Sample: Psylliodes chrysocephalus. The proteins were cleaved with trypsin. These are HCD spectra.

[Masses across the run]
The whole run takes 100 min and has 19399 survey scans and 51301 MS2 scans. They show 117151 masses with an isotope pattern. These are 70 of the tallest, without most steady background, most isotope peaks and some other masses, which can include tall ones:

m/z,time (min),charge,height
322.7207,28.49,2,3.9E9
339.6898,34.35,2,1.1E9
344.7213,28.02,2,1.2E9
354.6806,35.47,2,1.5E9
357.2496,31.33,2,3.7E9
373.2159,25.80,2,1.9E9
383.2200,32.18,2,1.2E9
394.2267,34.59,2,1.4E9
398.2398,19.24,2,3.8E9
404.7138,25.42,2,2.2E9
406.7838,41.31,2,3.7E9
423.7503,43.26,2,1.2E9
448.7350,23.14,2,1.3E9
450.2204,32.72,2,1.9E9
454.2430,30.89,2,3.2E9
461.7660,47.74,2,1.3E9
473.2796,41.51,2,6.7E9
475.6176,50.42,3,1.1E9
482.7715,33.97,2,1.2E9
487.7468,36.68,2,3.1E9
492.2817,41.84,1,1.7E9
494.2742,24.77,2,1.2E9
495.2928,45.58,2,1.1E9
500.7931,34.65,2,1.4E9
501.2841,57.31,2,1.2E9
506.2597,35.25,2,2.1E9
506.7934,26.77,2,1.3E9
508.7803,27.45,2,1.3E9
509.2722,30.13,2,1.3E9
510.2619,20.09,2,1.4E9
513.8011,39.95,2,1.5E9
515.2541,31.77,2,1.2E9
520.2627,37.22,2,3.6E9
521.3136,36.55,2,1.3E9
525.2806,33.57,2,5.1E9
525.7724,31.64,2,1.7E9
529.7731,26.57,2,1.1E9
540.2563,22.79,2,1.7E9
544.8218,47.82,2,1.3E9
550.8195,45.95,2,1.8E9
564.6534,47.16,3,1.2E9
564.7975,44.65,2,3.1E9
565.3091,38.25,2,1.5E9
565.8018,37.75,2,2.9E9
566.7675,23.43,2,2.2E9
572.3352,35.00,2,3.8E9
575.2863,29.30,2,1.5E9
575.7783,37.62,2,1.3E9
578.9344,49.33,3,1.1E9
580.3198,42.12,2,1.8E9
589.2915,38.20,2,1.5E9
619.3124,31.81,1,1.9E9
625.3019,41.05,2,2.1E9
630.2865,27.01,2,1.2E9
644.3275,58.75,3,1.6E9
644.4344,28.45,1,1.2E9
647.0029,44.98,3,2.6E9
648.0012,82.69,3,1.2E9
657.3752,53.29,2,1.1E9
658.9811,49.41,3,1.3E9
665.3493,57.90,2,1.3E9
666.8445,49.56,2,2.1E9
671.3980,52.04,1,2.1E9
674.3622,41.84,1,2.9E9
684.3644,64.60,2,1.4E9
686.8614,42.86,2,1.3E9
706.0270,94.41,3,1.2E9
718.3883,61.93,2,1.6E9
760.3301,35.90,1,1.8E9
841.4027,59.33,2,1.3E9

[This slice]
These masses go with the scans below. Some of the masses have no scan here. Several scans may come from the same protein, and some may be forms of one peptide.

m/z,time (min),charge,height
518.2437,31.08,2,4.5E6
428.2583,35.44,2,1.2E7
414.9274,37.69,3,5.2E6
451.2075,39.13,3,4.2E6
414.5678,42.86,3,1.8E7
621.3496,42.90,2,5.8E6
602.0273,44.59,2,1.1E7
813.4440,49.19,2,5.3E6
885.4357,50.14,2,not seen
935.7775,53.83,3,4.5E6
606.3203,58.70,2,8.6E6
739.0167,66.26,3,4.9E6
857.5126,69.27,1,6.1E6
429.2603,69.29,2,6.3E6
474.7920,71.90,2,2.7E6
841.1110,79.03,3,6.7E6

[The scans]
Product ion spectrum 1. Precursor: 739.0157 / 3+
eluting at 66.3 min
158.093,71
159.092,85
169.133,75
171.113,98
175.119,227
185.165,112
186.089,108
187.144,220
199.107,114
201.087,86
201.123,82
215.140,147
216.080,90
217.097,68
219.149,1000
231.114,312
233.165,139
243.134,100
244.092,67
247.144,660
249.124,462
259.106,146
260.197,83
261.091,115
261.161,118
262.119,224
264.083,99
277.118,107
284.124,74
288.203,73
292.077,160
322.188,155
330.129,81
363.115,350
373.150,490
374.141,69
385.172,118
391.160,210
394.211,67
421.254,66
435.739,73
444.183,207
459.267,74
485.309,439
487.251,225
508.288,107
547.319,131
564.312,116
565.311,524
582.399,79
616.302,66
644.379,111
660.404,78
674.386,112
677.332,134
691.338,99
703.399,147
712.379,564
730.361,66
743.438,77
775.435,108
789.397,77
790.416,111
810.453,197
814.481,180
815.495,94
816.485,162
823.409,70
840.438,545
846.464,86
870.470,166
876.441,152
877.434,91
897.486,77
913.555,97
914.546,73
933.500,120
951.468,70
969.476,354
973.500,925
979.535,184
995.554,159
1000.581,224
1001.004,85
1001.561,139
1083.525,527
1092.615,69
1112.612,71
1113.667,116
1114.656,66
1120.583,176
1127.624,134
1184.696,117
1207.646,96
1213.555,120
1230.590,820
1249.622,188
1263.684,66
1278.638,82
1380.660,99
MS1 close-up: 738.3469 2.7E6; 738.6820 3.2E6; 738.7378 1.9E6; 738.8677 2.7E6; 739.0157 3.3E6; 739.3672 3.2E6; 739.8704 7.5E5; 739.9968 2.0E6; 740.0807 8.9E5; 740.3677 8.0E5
Annotation:
260.197,y2 +LK
485.309,y4 +PQ
810.453,y7 +STH
973.500,y8 +Y
1120.583,y9 +F
1249.622,y10 +E
1380.660,y11 +M
277.118,b2 +EF
391.160,b3 +N
616.302,y10-H2O++
259.106,b2-H2O
373.150,b3-H2O
444.183,b4-H2O
249.124,a2
330.129,int(AEE)
First choice: EFNAEELMEFYSTHPQLK as its M+2 isotope (0.99)
Source protein: Phenylalanine--tRNA ligase beta subunit (PSYICH_LOCUS367, A0A9P0CI58)

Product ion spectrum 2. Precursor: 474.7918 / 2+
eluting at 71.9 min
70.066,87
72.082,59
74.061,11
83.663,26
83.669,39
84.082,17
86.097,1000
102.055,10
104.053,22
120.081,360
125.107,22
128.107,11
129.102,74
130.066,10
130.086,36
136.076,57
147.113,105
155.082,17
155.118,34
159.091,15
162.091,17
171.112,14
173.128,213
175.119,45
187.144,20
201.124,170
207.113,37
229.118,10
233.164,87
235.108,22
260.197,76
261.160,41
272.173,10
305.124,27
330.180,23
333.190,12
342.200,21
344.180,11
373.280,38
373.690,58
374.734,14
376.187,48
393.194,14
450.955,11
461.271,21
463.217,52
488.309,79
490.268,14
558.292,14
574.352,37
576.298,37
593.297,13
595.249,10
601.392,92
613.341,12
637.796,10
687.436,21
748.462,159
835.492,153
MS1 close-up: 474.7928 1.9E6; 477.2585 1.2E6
Annotation:
147.113,y1 +K
260.197,y2 +I
373.280,y3 +I
488.309,y4 +D
601.392,y5 +L
748.462,y6 +F
374.734,y6++
835.492,y7 +S
201.124,b2 +LS
461.271,b4 +FL
576.298,b5 +D
129.102,y1-H2O
130.086,y1-NH3
330.180,b3-H2O
558.292,b5-H2O
173.128,a2
207.113,int(SF-CO)
229.118,int(LD)
233.164,int(FL-CO)
235.108,int(SF)
261.160,int(FL)
342.200,int(LDI)
376.187,int(FLD)
463.217,int(SFLD)
84.082,imm K-NH3
86.097,imm L/I
120.081,imm F
First choice: LSFLDIIK (0.99)
Source protein: HMG box domain-containing protein (PSYICH_LOCUS16, A0A9P0CET4)

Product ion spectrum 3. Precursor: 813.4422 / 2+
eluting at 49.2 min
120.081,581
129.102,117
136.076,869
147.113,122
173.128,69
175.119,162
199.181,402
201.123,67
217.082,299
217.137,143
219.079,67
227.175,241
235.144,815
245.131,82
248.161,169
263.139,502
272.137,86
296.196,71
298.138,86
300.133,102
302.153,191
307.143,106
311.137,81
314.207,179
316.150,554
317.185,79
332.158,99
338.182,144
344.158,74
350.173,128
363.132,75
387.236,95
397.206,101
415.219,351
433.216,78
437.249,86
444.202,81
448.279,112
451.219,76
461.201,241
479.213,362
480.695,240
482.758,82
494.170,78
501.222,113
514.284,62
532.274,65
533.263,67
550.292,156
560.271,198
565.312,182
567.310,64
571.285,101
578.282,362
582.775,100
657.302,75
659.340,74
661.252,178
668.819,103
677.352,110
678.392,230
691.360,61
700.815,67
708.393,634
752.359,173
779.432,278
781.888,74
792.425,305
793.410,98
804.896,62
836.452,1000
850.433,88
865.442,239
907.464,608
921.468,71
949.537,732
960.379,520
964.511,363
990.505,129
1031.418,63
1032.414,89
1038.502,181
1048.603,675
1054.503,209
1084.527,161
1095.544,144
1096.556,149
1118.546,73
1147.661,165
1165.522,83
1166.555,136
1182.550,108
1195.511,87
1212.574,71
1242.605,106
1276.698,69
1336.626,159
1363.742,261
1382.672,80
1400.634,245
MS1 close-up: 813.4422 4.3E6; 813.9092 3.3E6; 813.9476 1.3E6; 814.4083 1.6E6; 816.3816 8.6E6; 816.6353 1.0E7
Annotation:
147.113,y1 +K
248.161,y2 +T
448.279,y4 +TV
708.393,y6 +PY
779.432,y7 +A
836.452,y8 +G
949.537,y9 +I
1048.603,y10 +V
1147.661,y11 +V
1363.742,y13 +SE
263.139,b2 +YV
350.173,b3 +S
479.213,b4 +E
578.282,b5 +V
677.352,b6 +V
129.102,y1-H2O
691.360,y6-NH3
245.131,b2-H2O
332.158,b3-H2O
461.201,b4-H2O
560.271,b5-H2O
659.340,b6-H2O
235.144,a2
451.219,a4
173.128,int(TV-CO)
201.123,int(TV)
217.082,int(SE)
298.138,int(VSE-H2O)
316.150,int(VSE)
415.219,int(VSEV)
136.076,imm Y
First choice: YVSEVVIGAPYTVTK (0.99)
Source protein: ethanolamine-phosphate cytidylyltransferase (PSYICH_LOCUS7775, A0A9P0CVH2)
Another precursor seems to contribute: MLGLQYEPQYGVTK (2+, m/z 813.91): b3 302.153, y5 567.310, y7 792.425, y8 921.468, y9 1084.527

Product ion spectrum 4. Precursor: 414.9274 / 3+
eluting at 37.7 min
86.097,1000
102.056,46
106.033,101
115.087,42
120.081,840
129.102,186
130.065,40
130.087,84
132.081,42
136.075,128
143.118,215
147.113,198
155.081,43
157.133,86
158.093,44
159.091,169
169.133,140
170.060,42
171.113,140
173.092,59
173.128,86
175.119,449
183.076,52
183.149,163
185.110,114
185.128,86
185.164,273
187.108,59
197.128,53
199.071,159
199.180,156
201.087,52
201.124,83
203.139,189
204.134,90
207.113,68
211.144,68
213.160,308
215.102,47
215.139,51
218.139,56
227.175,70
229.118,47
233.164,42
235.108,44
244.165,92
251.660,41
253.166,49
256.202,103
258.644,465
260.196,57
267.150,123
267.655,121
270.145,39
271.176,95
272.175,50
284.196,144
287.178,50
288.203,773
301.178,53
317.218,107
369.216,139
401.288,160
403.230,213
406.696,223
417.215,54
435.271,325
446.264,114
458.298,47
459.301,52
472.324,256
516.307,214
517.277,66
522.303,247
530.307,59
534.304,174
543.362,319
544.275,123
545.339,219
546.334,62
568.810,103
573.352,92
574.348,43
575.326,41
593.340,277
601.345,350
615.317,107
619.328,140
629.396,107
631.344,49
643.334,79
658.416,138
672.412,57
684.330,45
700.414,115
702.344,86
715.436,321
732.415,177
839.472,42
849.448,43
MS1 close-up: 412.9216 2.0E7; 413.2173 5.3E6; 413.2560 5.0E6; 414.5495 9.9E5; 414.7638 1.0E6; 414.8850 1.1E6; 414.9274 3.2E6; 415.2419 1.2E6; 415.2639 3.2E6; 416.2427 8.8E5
Annotation:
175.119,y1 +R
288.203,y2 +L
401.288,y3 +I
472.324,y4 +A
543.362,y5 +A
530.307,b4
601.345,b5 +A
301.178,b5++
700.414,b6 +V
158.093,y1-NH3
271.176,y2-NH3
253.166,b2-NH3
573.352,a5
86.097,imm L/I
136.075,imm Y
First choice: IRPYAVAAILR (0.99)
Source protein: Phenylalanine--tRNA ligase beta subunit (PSYICH_LOCUS367, A0A9P0CI58)
Another precursor seems to contribute: LGLVELGK (2+, m/z 414.76): y1 147.113, b2 171.113, y2 204.134, b3 284.196, y3 317.218, y4 446.264, y6 658.416, y7 715.436

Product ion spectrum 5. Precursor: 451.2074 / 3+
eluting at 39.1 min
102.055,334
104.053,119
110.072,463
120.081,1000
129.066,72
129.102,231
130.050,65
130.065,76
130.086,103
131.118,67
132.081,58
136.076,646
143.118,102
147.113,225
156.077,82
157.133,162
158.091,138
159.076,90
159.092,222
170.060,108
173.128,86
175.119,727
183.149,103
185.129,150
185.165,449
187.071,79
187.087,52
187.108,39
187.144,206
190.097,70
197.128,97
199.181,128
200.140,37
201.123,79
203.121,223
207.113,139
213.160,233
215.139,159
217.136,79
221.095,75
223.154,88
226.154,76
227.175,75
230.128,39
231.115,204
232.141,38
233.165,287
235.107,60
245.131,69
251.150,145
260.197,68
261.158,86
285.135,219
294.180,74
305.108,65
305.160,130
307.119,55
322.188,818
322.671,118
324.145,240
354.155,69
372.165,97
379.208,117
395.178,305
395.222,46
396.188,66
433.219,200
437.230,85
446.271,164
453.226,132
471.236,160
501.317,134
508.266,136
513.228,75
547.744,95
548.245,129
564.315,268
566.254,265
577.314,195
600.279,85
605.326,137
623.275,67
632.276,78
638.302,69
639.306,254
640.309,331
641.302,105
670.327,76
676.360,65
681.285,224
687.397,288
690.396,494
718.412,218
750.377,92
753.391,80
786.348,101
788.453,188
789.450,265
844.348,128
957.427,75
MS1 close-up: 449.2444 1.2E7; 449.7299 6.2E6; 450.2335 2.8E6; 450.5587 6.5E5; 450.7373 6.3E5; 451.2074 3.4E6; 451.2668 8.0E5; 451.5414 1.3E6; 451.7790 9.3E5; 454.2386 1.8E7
Annotation:
175.119,y1 +R
322.188,y2 +F
566.254,y4 +DE
681.285,y5 +D
844.348,y6 +Y
957.427,y7 +L
547.744,y8++ +H
395.178,b3 +AWH
508.266,b4 +L
786.348,b6 +YD
158.091,y1-NH3
305.160,y2-NH3
433.219,y3-H2O
548.245,y4-H2O
632.276,y9-NH3++
230.128,a2
437.230,int(WHL)
102.055,imm E
110.072,imm H
120.081,imm F
136.076,imm Y
159.092,imm W
First choice: AWHLYDDEFR (0.99)
Source protein: Uncharacterized protein (PSYICH_LOCUS12192, A0A9P0D3C7)

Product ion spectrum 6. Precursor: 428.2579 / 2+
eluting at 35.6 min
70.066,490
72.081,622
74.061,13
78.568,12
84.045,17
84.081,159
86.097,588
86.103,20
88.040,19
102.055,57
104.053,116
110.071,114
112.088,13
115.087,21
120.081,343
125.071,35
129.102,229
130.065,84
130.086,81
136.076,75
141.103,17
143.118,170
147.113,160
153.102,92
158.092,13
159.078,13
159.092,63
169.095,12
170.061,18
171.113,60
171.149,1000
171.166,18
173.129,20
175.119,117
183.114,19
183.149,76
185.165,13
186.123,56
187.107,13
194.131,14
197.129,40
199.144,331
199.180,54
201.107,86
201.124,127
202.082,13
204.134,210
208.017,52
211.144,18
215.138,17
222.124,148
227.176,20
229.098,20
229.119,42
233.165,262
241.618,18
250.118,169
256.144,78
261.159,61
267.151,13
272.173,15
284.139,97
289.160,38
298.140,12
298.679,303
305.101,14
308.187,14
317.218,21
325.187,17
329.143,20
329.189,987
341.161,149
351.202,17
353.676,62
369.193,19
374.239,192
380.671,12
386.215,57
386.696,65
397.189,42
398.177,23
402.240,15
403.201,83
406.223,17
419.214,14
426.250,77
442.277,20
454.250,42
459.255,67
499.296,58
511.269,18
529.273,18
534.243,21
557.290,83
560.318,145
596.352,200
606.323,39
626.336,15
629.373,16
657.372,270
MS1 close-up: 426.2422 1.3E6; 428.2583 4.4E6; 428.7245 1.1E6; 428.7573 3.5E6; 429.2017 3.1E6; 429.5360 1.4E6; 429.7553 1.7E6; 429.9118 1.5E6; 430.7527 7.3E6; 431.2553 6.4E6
Annotation:
147.113,y1 +K
204.134,y2 +G
317.218,y3 +I
374.239,y4 +G
560.318,y5 +W
657.372,y6 +P
329.189,y6++
199.144,b2 +VV
129.102,y1-H2O
130.086,y1-NH3
186.123,y2-H2O
187.107,y2-NH3
171.149,a2
143.118,int(GI-CO)
171.113,int(GI)
197.129,int(VP)
256.144,int(PW-CO)
284.139,int(PW)
341.161,int(PWG)
511.269,int(PWGIG)
70.066,imm P
72.081,imm V
84.081,imm K-NH3
86.097,imm L/I
159.092,imm W
First choice: VVPWGIGK (0.95)
Source protein: Uncharacterized protein (PSYICH_LOCUS12192, A0A9P0D3C7)

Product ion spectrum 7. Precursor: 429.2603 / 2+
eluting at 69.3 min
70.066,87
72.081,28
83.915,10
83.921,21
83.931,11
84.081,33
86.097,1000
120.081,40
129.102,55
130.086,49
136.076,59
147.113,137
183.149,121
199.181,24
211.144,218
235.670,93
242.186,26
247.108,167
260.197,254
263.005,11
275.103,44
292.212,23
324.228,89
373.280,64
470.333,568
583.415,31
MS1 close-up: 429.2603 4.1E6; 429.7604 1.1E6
Annotation:
147.113,y1 +K
260.197,y2 +I
373.280,y3 +I
470.333,y4 +P
235.670,y4++
583.415,y5 +L
292.212,y5++
275.103,b2 +[Gln->pyro-Glu]-QY
129.102,y1-H2O
130.086,y1-NH3
242.186,y2-H2O
247.108,a2
183.149,int(LP-CO)
211.144,int(LP)
324.228,int(LPI)
70.066,imm P
84.081,imm K-NH3
86.097,imm L/I
136.076,imm Y
First choice: [Gln->pyro-Glu]-QYLPIIK (0.99)
Source protein: Phenylalanine--tRNA ligase beta subunit (PSYICH_LOCUS367, A0A9P0CI58)

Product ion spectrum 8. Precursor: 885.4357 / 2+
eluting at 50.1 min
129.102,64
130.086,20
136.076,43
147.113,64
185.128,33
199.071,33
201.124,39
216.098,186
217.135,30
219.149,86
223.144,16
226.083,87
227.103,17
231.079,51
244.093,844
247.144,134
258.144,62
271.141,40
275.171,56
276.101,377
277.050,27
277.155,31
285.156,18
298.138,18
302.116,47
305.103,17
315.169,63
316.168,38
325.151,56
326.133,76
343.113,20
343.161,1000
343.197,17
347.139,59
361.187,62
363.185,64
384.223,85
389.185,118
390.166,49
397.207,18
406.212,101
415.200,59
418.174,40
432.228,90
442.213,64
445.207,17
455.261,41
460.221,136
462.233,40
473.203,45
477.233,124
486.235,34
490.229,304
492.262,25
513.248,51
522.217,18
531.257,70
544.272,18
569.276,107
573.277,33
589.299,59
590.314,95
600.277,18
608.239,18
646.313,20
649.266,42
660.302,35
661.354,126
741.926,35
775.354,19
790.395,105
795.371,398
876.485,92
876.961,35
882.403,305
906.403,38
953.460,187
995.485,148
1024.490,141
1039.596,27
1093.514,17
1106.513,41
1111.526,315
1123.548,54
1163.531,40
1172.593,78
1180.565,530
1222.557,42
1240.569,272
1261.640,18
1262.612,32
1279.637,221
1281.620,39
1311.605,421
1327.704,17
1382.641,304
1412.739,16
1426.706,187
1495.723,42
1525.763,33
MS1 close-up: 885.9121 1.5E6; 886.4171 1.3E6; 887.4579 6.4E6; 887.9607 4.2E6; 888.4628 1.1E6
Annotation:
147.113,y1 +K
275.171,y2 +Q
406.212,y3 +M
569.276,y4 +Y
795.371,y6 +PE
882.403,y7 +S
995.485,y8 +L
1123.548,y9 +Q
1180.565,y10 +G
1279.637,y11 +V
1426.706,y12 +F
1525.763,y13 +V
244.093,b2 +NE
343.161,b3 +V
490.229,b4 +F
589.299,b5 +V
646.313,b6 +G
129.102,y1-H2O
130.086,y1-NH3
258.144,y2-NH3
389.185,y3-NH3
1106.513,y9-NH3
1163.531,y10-NH3
1262.612,y11-NH3
226.083,b2-H2O
325.151,b3-H2O
326.133,b3-NH3
473.203,b4-NH3
216.098,a2
315.169,a3
462.233,a4
201.124,int(LS)
219.149,int(VF-CO)
227.103,int(PE)
247.144,int(VF)
285.156,int(VGQ)
390.166,int(PEY)
649.266,int(PEYMQ)
136.076,imm Y
First choice: NEVFVGQLSPEYMQK as its M+1 isotope (0.99)
Source protein: Uncharacterized protein (PSYICH_LOCUS15625, A0A9P0DFN3)

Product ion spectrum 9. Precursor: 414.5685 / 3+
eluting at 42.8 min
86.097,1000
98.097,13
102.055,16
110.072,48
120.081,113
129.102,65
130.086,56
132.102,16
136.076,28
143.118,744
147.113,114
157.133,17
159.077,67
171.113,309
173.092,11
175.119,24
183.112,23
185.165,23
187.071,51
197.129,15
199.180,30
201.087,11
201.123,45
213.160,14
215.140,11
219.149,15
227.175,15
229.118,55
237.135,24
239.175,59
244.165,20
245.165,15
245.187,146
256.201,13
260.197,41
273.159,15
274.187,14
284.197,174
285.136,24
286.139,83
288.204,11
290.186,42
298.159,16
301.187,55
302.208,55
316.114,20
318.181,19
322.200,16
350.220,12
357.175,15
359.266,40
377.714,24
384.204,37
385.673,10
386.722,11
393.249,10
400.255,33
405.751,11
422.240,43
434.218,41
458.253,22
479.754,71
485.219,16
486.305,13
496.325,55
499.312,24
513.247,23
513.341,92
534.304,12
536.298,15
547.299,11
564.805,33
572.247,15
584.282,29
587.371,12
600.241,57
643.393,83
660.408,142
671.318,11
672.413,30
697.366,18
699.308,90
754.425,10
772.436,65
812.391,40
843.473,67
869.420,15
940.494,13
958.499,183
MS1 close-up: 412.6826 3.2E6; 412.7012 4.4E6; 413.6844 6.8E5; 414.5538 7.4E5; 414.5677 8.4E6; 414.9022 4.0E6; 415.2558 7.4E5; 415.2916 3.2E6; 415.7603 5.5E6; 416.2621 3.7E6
Annotation:
147.113,y1 +K
260.197,y2 +I
359.266,y3 +V
496.325,y4 +H
643.393,y5 +F
322.200,y5++
772.436,y6 +E
386.722,y6++
843.473,y7 +A
422.240,y7++
958.499,y8 +D
479.754,y8++
536.298,y9++ +I
564.805,y10++ +G
171.113,b2 +LG
284.197,b3 +I
129.102,y1-H2O
130.086,y1-NH3
754.425,y6-H2O
377.714,y6-H2O++
940.494,y8-H2O
143.118,a2
256.201,a3
159.077,int(DA-CO)
173.092,int(AE-CO)
185.165,int(VI-CO)
187.071,int(DA)
201.087,int(AE)
201.123,int(ID-CO)
213.160,int(VI)
229.118,int(ID)
237.135,int(HV)
285.136,int(FH)
286.139,int(GID)
316.114,int(DAE)
350.220,int(HVI)
357.175,int(GIDA)
384.204,int(FHV)
513.247,int(EFHV)
86.097,imm L/I
102.055,imm E
110.072,imm H
120.081,imm F
First choice: LGIDAEFHVIK (0.99)
Source protein: palmitoyl-protein hydrolase (PSYICH_LOCUS3256, A0A9P0CLJ5)

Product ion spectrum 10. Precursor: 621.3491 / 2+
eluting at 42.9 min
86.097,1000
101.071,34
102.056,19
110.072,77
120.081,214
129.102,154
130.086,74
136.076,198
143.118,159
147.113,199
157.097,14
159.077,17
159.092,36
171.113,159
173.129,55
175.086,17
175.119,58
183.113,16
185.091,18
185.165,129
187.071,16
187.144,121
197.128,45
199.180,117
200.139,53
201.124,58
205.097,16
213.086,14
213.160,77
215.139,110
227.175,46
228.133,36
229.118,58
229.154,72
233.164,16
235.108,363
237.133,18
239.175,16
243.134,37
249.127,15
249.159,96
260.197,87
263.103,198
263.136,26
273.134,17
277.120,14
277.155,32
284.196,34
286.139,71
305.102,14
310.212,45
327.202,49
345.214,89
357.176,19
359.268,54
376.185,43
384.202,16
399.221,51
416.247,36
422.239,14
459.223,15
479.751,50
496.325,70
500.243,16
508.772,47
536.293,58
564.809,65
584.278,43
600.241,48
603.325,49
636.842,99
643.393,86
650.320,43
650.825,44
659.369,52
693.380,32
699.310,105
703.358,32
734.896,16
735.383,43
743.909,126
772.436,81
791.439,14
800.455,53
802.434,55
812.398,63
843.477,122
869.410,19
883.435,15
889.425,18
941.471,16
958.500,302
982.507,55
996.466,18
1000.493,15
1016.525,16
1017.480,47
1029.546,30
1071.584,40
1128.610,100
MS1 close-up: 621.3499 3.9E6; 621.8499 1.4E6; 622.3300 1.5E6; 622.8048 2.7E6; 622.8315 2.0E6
Same neutral mass as scan 9, in a different charge state and at about the same time. Recurring here: that scan's y5, y6, y7, y7++, y8, y8++, y9++ and y10++.
Annotation:
147.113,y1 +K
260.197,y2 +I
359.268,y3 +V
496.325,y4 +H
643.393,y5 +F
772.436,y6 +E
843.477,y7 +A
422.239,y7++
958.500,y8 +D
479.751,y8++
1071.584,y9 +I
536.293,y9++
1128.610,y10 +G
564.809,y10++
171.113,b2 +LG
284.196,b3 +I
399.221,b4 +D
883.435,b8
982.507,b9 +V
129.102,y1-H2O
130.086,y1-NH3
941.471,y8-NH3
143.118,a2
159.077,int(DA-CO)
185.165,int(VI-CO)
187.071,int(DA)
201.124,int(ID-CO)
213.160,int(VI)
229.118,int(ID)
237.133,int(HV)
277.120,int(EF)
286.139,int(GID)
357.176,int(GIDA)
384.202,int(FHV)
86.097,imm L/I
102.056,imm E
110.072,imm H
120.081,imm F
First choice: LGIDAEFHVIK (0.99)
Source protein: palmitoyl-protein hydrolase (PSYICH_LOCUS3256, A0A9P0CLJ5)

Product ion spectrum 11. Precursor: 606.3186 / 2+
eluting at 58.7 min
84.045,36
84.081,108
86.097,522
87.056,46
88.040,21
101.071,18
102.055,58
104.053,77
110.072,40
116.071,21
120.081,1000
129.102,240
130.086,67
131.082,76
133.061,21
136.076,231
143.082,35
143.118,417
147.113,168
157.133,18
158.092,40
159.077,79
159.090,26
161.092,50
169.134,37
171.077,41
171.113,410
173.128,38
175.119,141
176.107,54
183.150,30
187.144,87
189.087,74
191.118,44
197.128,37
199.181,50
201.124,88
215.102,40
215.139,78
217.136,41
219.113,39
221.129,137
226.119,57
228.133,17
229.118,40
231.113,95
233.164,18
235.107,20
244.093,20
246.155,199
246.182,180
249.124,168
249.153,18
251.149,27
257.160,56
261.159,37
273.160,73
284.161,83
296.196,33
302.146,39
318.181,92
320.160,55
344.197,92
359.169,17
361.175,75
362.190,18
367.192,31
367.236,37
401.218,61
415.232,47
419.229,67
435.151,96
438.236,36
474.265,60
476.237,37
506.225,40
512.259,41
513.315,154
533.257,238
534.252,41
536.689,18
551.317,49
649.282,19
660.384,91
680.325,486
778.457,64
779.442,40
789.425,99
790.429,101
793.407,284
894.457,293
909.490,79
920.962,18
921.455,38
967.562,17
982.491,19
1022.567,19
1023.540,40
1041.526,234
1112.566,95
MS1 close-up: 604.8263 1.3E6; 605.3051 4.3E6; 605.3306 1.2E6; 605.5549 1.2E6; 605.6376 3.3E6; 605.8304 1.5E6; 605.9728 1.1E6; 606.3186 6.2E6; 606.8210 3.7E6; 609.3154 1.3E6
Annotation:
147.113,y1 +K
246.182,y2 +V
476.237,y4 +DD
533.257,y5 +G
680.325,y6 +F
793.407,y7 +L
894.457,y8 +T
1041.526,y9 +F
1112.566,y10 +A
171.113,b2 +VA
318.181,b3 +F
419.229,b4 +T
129.102,y1-H2O
130.086,y1-NH3
512.259,y9-H2O++
401.218,b4-H2O
143.118,a2
187.144,int(TL-CO)
191.118,int(AF-CO)
197.128,int(TL-H2O)
215.102,int(DV)
215.139,int(TL)
219.113,int(AF)
221.129,int(FT-CO)
231.113,int(FT-H2O)
233.164,int(LF-CO)
249.124,int(FT)
261.159,int(LF)
320.160,int(AFT)
435.151,int(FGDD)
84.081,imm K-NH3
86.097,imm L/I
88.040,imm D
120.081,imm F
First choice: VAFTLFGDDVK (0.99)
Source protein: Uncharacterized protein (PSYICH_LOCUS12192, A0A9P0D3C7)

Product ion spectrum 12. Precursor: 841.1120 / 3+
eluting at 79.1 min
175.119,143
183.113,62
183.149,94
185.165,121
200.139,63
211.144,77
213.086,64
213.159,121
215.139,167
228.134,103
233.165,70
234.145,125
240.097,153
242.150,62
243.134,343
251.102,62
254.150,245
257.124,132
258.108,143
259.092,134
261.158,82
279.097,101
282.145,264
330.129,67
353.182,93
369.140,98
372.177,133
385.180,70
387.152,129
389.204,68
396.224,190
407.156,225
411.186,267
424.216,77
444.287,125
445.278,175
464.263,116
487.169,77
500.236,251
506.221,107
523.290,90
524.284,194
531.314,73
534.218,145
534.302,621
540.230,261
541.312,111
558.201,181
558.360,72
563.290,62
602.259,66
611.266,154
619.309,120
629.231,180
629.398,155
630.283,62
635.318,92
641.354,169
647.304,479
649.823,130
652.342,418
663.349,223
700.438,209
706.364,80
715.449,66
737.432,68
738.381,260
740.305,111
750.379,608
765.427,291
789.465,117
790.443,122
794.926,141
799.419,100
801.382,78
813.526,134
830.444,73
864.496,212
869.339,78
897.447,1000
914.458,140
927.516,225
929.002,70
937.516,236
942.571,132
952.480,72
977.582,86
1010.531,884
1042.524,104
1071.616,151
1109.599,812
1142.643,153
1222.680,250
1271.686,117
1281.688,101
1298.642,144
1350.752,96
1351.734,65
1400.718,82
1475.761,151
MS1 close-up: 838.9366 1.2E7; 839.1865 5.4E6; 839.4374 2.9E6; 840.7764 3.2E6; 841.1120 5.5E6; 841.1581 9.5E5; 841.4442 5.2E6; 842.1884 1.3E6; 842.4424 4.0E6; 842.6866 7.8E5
Annotation:
175.119,y1 +R
534.302,y4 +PYV
663.349,y5 +E
750.379,y6 +S
897.447,y7 +F
1010.531,y8 +I
1109.599,y9 +V
1222.680,y10 +I
1350.752,y11 +Q
937.516,y16++
243.134,b2 +IE
372.177,b3 +E
500.236,b4 +Q
647.304,b5 +F
801.382,b7 +PG
914.458,b8 +L
1042.524,b9 +Q
1298.642,b11 +QQ
794.926,y13-H2O++
929.002,y16-NH3++
630.283,b5-NH3
215.139,a2
619.309,a5
185.165,int(IV-CO)
213.159,int(IV)
233.165,int(IF-CO)
240.097,int(EQ-H2O)
242.150,int(LQ)
257.124,int(QQ)
258.108,int(EQ)
259.092,int(EE)
261.158,int(IF)
369.140,int(EEQ-H2O)
387.152,int(EEQ)
396.224,int(PGLQ)
524.284,int(PGLQQ)
534.218,int(EEQF)
652.342,int(PGLQQQ)
First choice: IEEQFPGLQQQIVIFSEPYVR as its M+1 isotope (0.99)
Source protein: Uncharacterized protein (PSYICH_LOCUS15625, A0A9P0DFN3)

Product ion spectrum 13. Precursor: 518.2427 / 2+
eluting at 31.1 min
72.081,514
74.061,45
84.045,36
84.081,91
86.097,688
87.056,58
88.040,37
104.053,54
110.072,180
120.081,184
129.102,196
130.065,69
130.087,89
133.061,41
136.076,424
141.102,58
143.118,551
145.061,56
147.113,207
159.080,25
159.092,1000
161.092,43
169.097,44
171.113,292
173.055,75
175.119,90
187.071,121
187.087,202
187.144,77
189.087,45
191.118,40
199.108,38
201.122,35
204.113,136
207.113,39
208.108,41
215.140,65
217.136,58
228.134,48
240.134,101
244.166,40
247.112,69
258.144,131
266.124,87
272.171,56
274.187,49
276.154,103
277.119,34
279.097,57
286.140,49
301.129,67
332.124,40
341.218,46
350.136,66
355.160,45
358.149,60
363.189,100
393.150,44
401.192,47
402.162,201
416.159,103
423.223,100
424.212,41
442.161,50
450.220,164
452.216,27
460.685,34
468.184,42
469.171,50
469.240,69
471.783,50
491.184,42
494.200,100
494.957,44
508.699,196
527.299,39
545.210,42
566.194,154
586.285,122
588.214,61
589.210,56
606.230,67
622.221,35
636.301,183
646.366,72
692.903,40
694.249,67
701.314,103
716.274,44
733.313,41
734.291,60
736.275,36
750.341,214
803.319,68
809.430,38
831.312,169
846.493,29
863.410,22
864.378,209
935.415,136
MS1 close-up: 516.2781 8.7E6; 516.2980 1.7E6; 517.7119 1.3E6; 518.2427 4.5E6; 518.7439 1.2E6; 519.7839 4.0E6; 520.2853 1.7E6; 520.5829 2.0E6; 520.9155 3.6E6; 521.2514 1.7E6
Annotation:
147.113,y1 +K
276.154,y2 +E
363.189,y3 +S
450.220,y4 +S
636.301,y5 +W
750.341,y6 +N
173.055,b2 +N[Deamidated]G
286.140,b3 +L
129.102,y1-H2O
130.087,y1-NH3
733.313,y6-NH3
452.216,y8-NH3++
88.040,a1
145.061,a2
258.144,a3
84.045,imm E-H2O
84.081,imm K-NH3
86.097,imm L/I
87.056,imm N
159.092,imm W
First choice: N[Deamidated]GLNWSSEK (0.95)
Source protein: Uncharacterized protein (PSYICH_LOCUS15625, A0A9P0DFN3)

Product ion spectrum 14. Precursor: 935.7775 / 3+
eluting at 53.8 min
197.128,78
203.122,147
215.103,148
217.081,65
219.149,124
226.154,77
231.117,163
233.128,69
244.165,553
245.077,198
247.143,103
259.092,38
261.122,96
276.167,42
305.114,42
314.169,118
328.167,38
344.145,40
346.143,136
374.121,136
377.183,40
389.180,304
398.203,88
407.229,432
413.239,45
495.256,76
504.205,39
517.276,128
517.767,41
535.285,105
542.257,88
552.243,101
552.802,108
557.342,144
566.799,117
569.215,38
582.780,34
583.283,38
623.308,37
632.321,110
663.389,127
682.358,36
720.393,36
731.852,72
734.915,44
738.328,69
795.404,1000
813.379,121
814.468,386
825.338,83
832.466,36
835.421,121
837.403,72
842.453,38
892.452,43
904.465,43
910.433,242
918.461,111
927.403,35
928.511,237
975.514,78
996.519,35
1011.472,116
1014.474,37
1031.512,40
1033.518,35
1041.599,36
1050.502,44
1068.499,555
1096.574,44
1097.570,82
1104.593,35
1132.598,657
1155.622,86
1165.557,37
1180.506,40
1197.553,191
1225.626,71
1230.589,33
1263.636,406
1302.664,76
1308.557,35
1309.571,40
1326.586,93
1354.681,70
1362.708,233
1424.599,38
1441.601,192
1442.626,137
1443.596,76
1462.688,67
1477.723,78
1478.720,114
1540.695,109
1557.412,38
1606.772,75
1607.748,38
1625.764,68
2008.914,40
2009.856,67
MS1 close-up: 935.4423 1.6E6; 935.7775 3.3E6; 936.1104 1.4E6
Annotation:
244.165,y2 +PK
407.229,y3 +Y
535.285,y4 +Q
795.404,y6 +PY
398.203,y6++
910.433,y7 +D
1011.472,y8 +T
1068.499,y9 +G
1197.553,y10 +E
1326.586,y11 +E
1441.601,y12 +D
1540.695,y13 +V
215.103,b2 +VD
314.169,b3 +V
413.239,b4 +V
663.389,b6 +IH
720.393,b7 +G
835.421,b8 +D
1033.518,b10 +TP
517.276,b10++
1132.598,b11 +V
566.799,b11++
1263.636,b12 +M
632.321,b12++
1362.708,b13 +V
1477.723,b14 +D
1606.772,b15 +E
2008.914,b19
226.154,y2-H2O
1050.502,y9-H2O
1180.506,y10-NH3
1308.557,y11-H2O
1309.571,y11-NH3
1424.599,y12-NH3
918.461,b9-H2O
623.308,b12-H2O++
197.128,int(PV)
203.122,int(VM-CO)
217.081,int(DT)
231.117,int(VM)
233.128,int(PY-CO)
245.077,int(DE)
259.092,int(EE)
261.122,int(PY)
328.167,int(PVM)
344.145,int(VDE)
346.143,int(MVD)
374.121,int(DEE)
389.180,int(PYQ)
504.205,int(DPYQ)
552.243,int(PYQY)
1478.720,b14 iso1
First choice: VDVVIHGDTPVMVDEEGTDPYQYPK as its M+2 isotope (0.99)
Source protein: ethanolamine-phosphate cytidylyltransferase (PSYICH_LOCUS7775, A0A9P0CVH2)

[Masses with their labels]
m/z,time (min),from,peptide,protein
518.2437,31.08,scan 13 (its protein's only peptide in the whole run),N[Deamidated]GLNWSSEK,Uncharacterized protein (A0A9P0DFN3) (rests on one peptide)
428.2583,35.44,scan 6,VVPWGIGK,Uncharacterized protein (A0A9P0D3C7)
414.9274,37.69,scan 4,IRPYAVAAILR,Phenylalanine--tRNA ligase beta subunit (A0A9P0CI58)
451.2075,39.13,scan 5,AWHLYDDEFR,Uncharacterized protein (A0A9P0D3C7)
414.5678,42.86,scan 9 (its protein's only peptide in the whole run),LGIDAEFHVIK,palmitoyl-protein hydrolase (A0A9P0CLJ5) (rests on one peptide)
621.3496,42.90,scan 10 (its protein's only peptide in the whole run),LGIDAEFHVIK,palmitoyl-protein hydrolase (A0A9P0CLJ5) (rests on one peptide)
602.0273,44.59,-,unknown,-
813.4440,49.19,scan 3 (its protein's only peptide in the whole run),YVSEVVIGAPYTVTK,ethanolamine-phosphate cytidylyltransferase (A0A9P0CVH2) (rests on one peptide)
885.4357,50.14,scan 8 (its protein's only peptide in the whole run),NEVFVGQLSPEYMQK as its M+1 isotope,Uncharacterized protein (A0A9P0DFN3) (rests on one peptide)
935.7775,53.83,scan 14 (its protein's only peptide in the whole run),VDVVIHGDTPVMVDEEGTDPYQYPK as its M+2 isotope,ethanolamine-phosphate cytidylyltransferase (A0A9P0CVH2) (rests on one peptide)
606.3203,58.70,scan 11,VAFTLFGDDVK,Uncharacterized protein (A0A9P0D3C7)
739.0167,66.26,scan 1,EFNAEELMEFYSTHPQLK as its M+2 isotope,Phenylalanine--tRNA ligase beta subunit (A0A9P0CI58)
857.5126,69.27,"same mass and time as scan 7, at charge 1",[Gln->pyro-Glu]-QYLPIIK,Phenylalanine--tRNA ligase beta subunit (A0A9P0CI58)
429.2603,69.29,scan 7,[Gln->pyro-Glu]-QYLPIIK,Phenylalanine--tRNA ligase beta subunit (A0A9P0CI58)
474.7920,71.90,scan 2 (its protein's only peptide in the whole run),LSFLDIIK,HMG box domain-containing protein (A0A9P0CET4) (rests on one peptide)
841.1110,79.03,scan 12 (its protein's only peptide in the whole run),IEEQFPGLQQQIVIFSEPYVR as its M+1 isotope,Uncharacterized protein (A0A9P0DFN3) (rests on one peptide)

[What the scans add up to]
- Scans 1, 4 and 7: 3 peptides of Phenylalanine--tRNA ligase beta subunit (PSYICH_LOCUS367, A0A9P0CI58). These scans cover residues 120-130 and 194-218 of its 595 residues.
- Scans 3 and 14: 2 peptides of ethanolamine-phosphate cytidylyltransferase (PSYICH_LOCUS7775, A0A9P0CVH2). These scans cover residues 272-286 and 294-318 of its 378 residues.
- Scans 5, 6 and 11: 3 peptides of Uncharacterized protein (PSYICH_LOCUS12192, A0A9P0D3C7). These scans cover residues 172-182, 228-237 and 372-379 of its 516 residues.
- Scans 8, 12 and 13: 3 peptides of Uncharacterized protein (PSYICH_LOCUS15625, A0A9P0DFN3). These scans cover residues 79-108 and 174-188 of its 217 residues.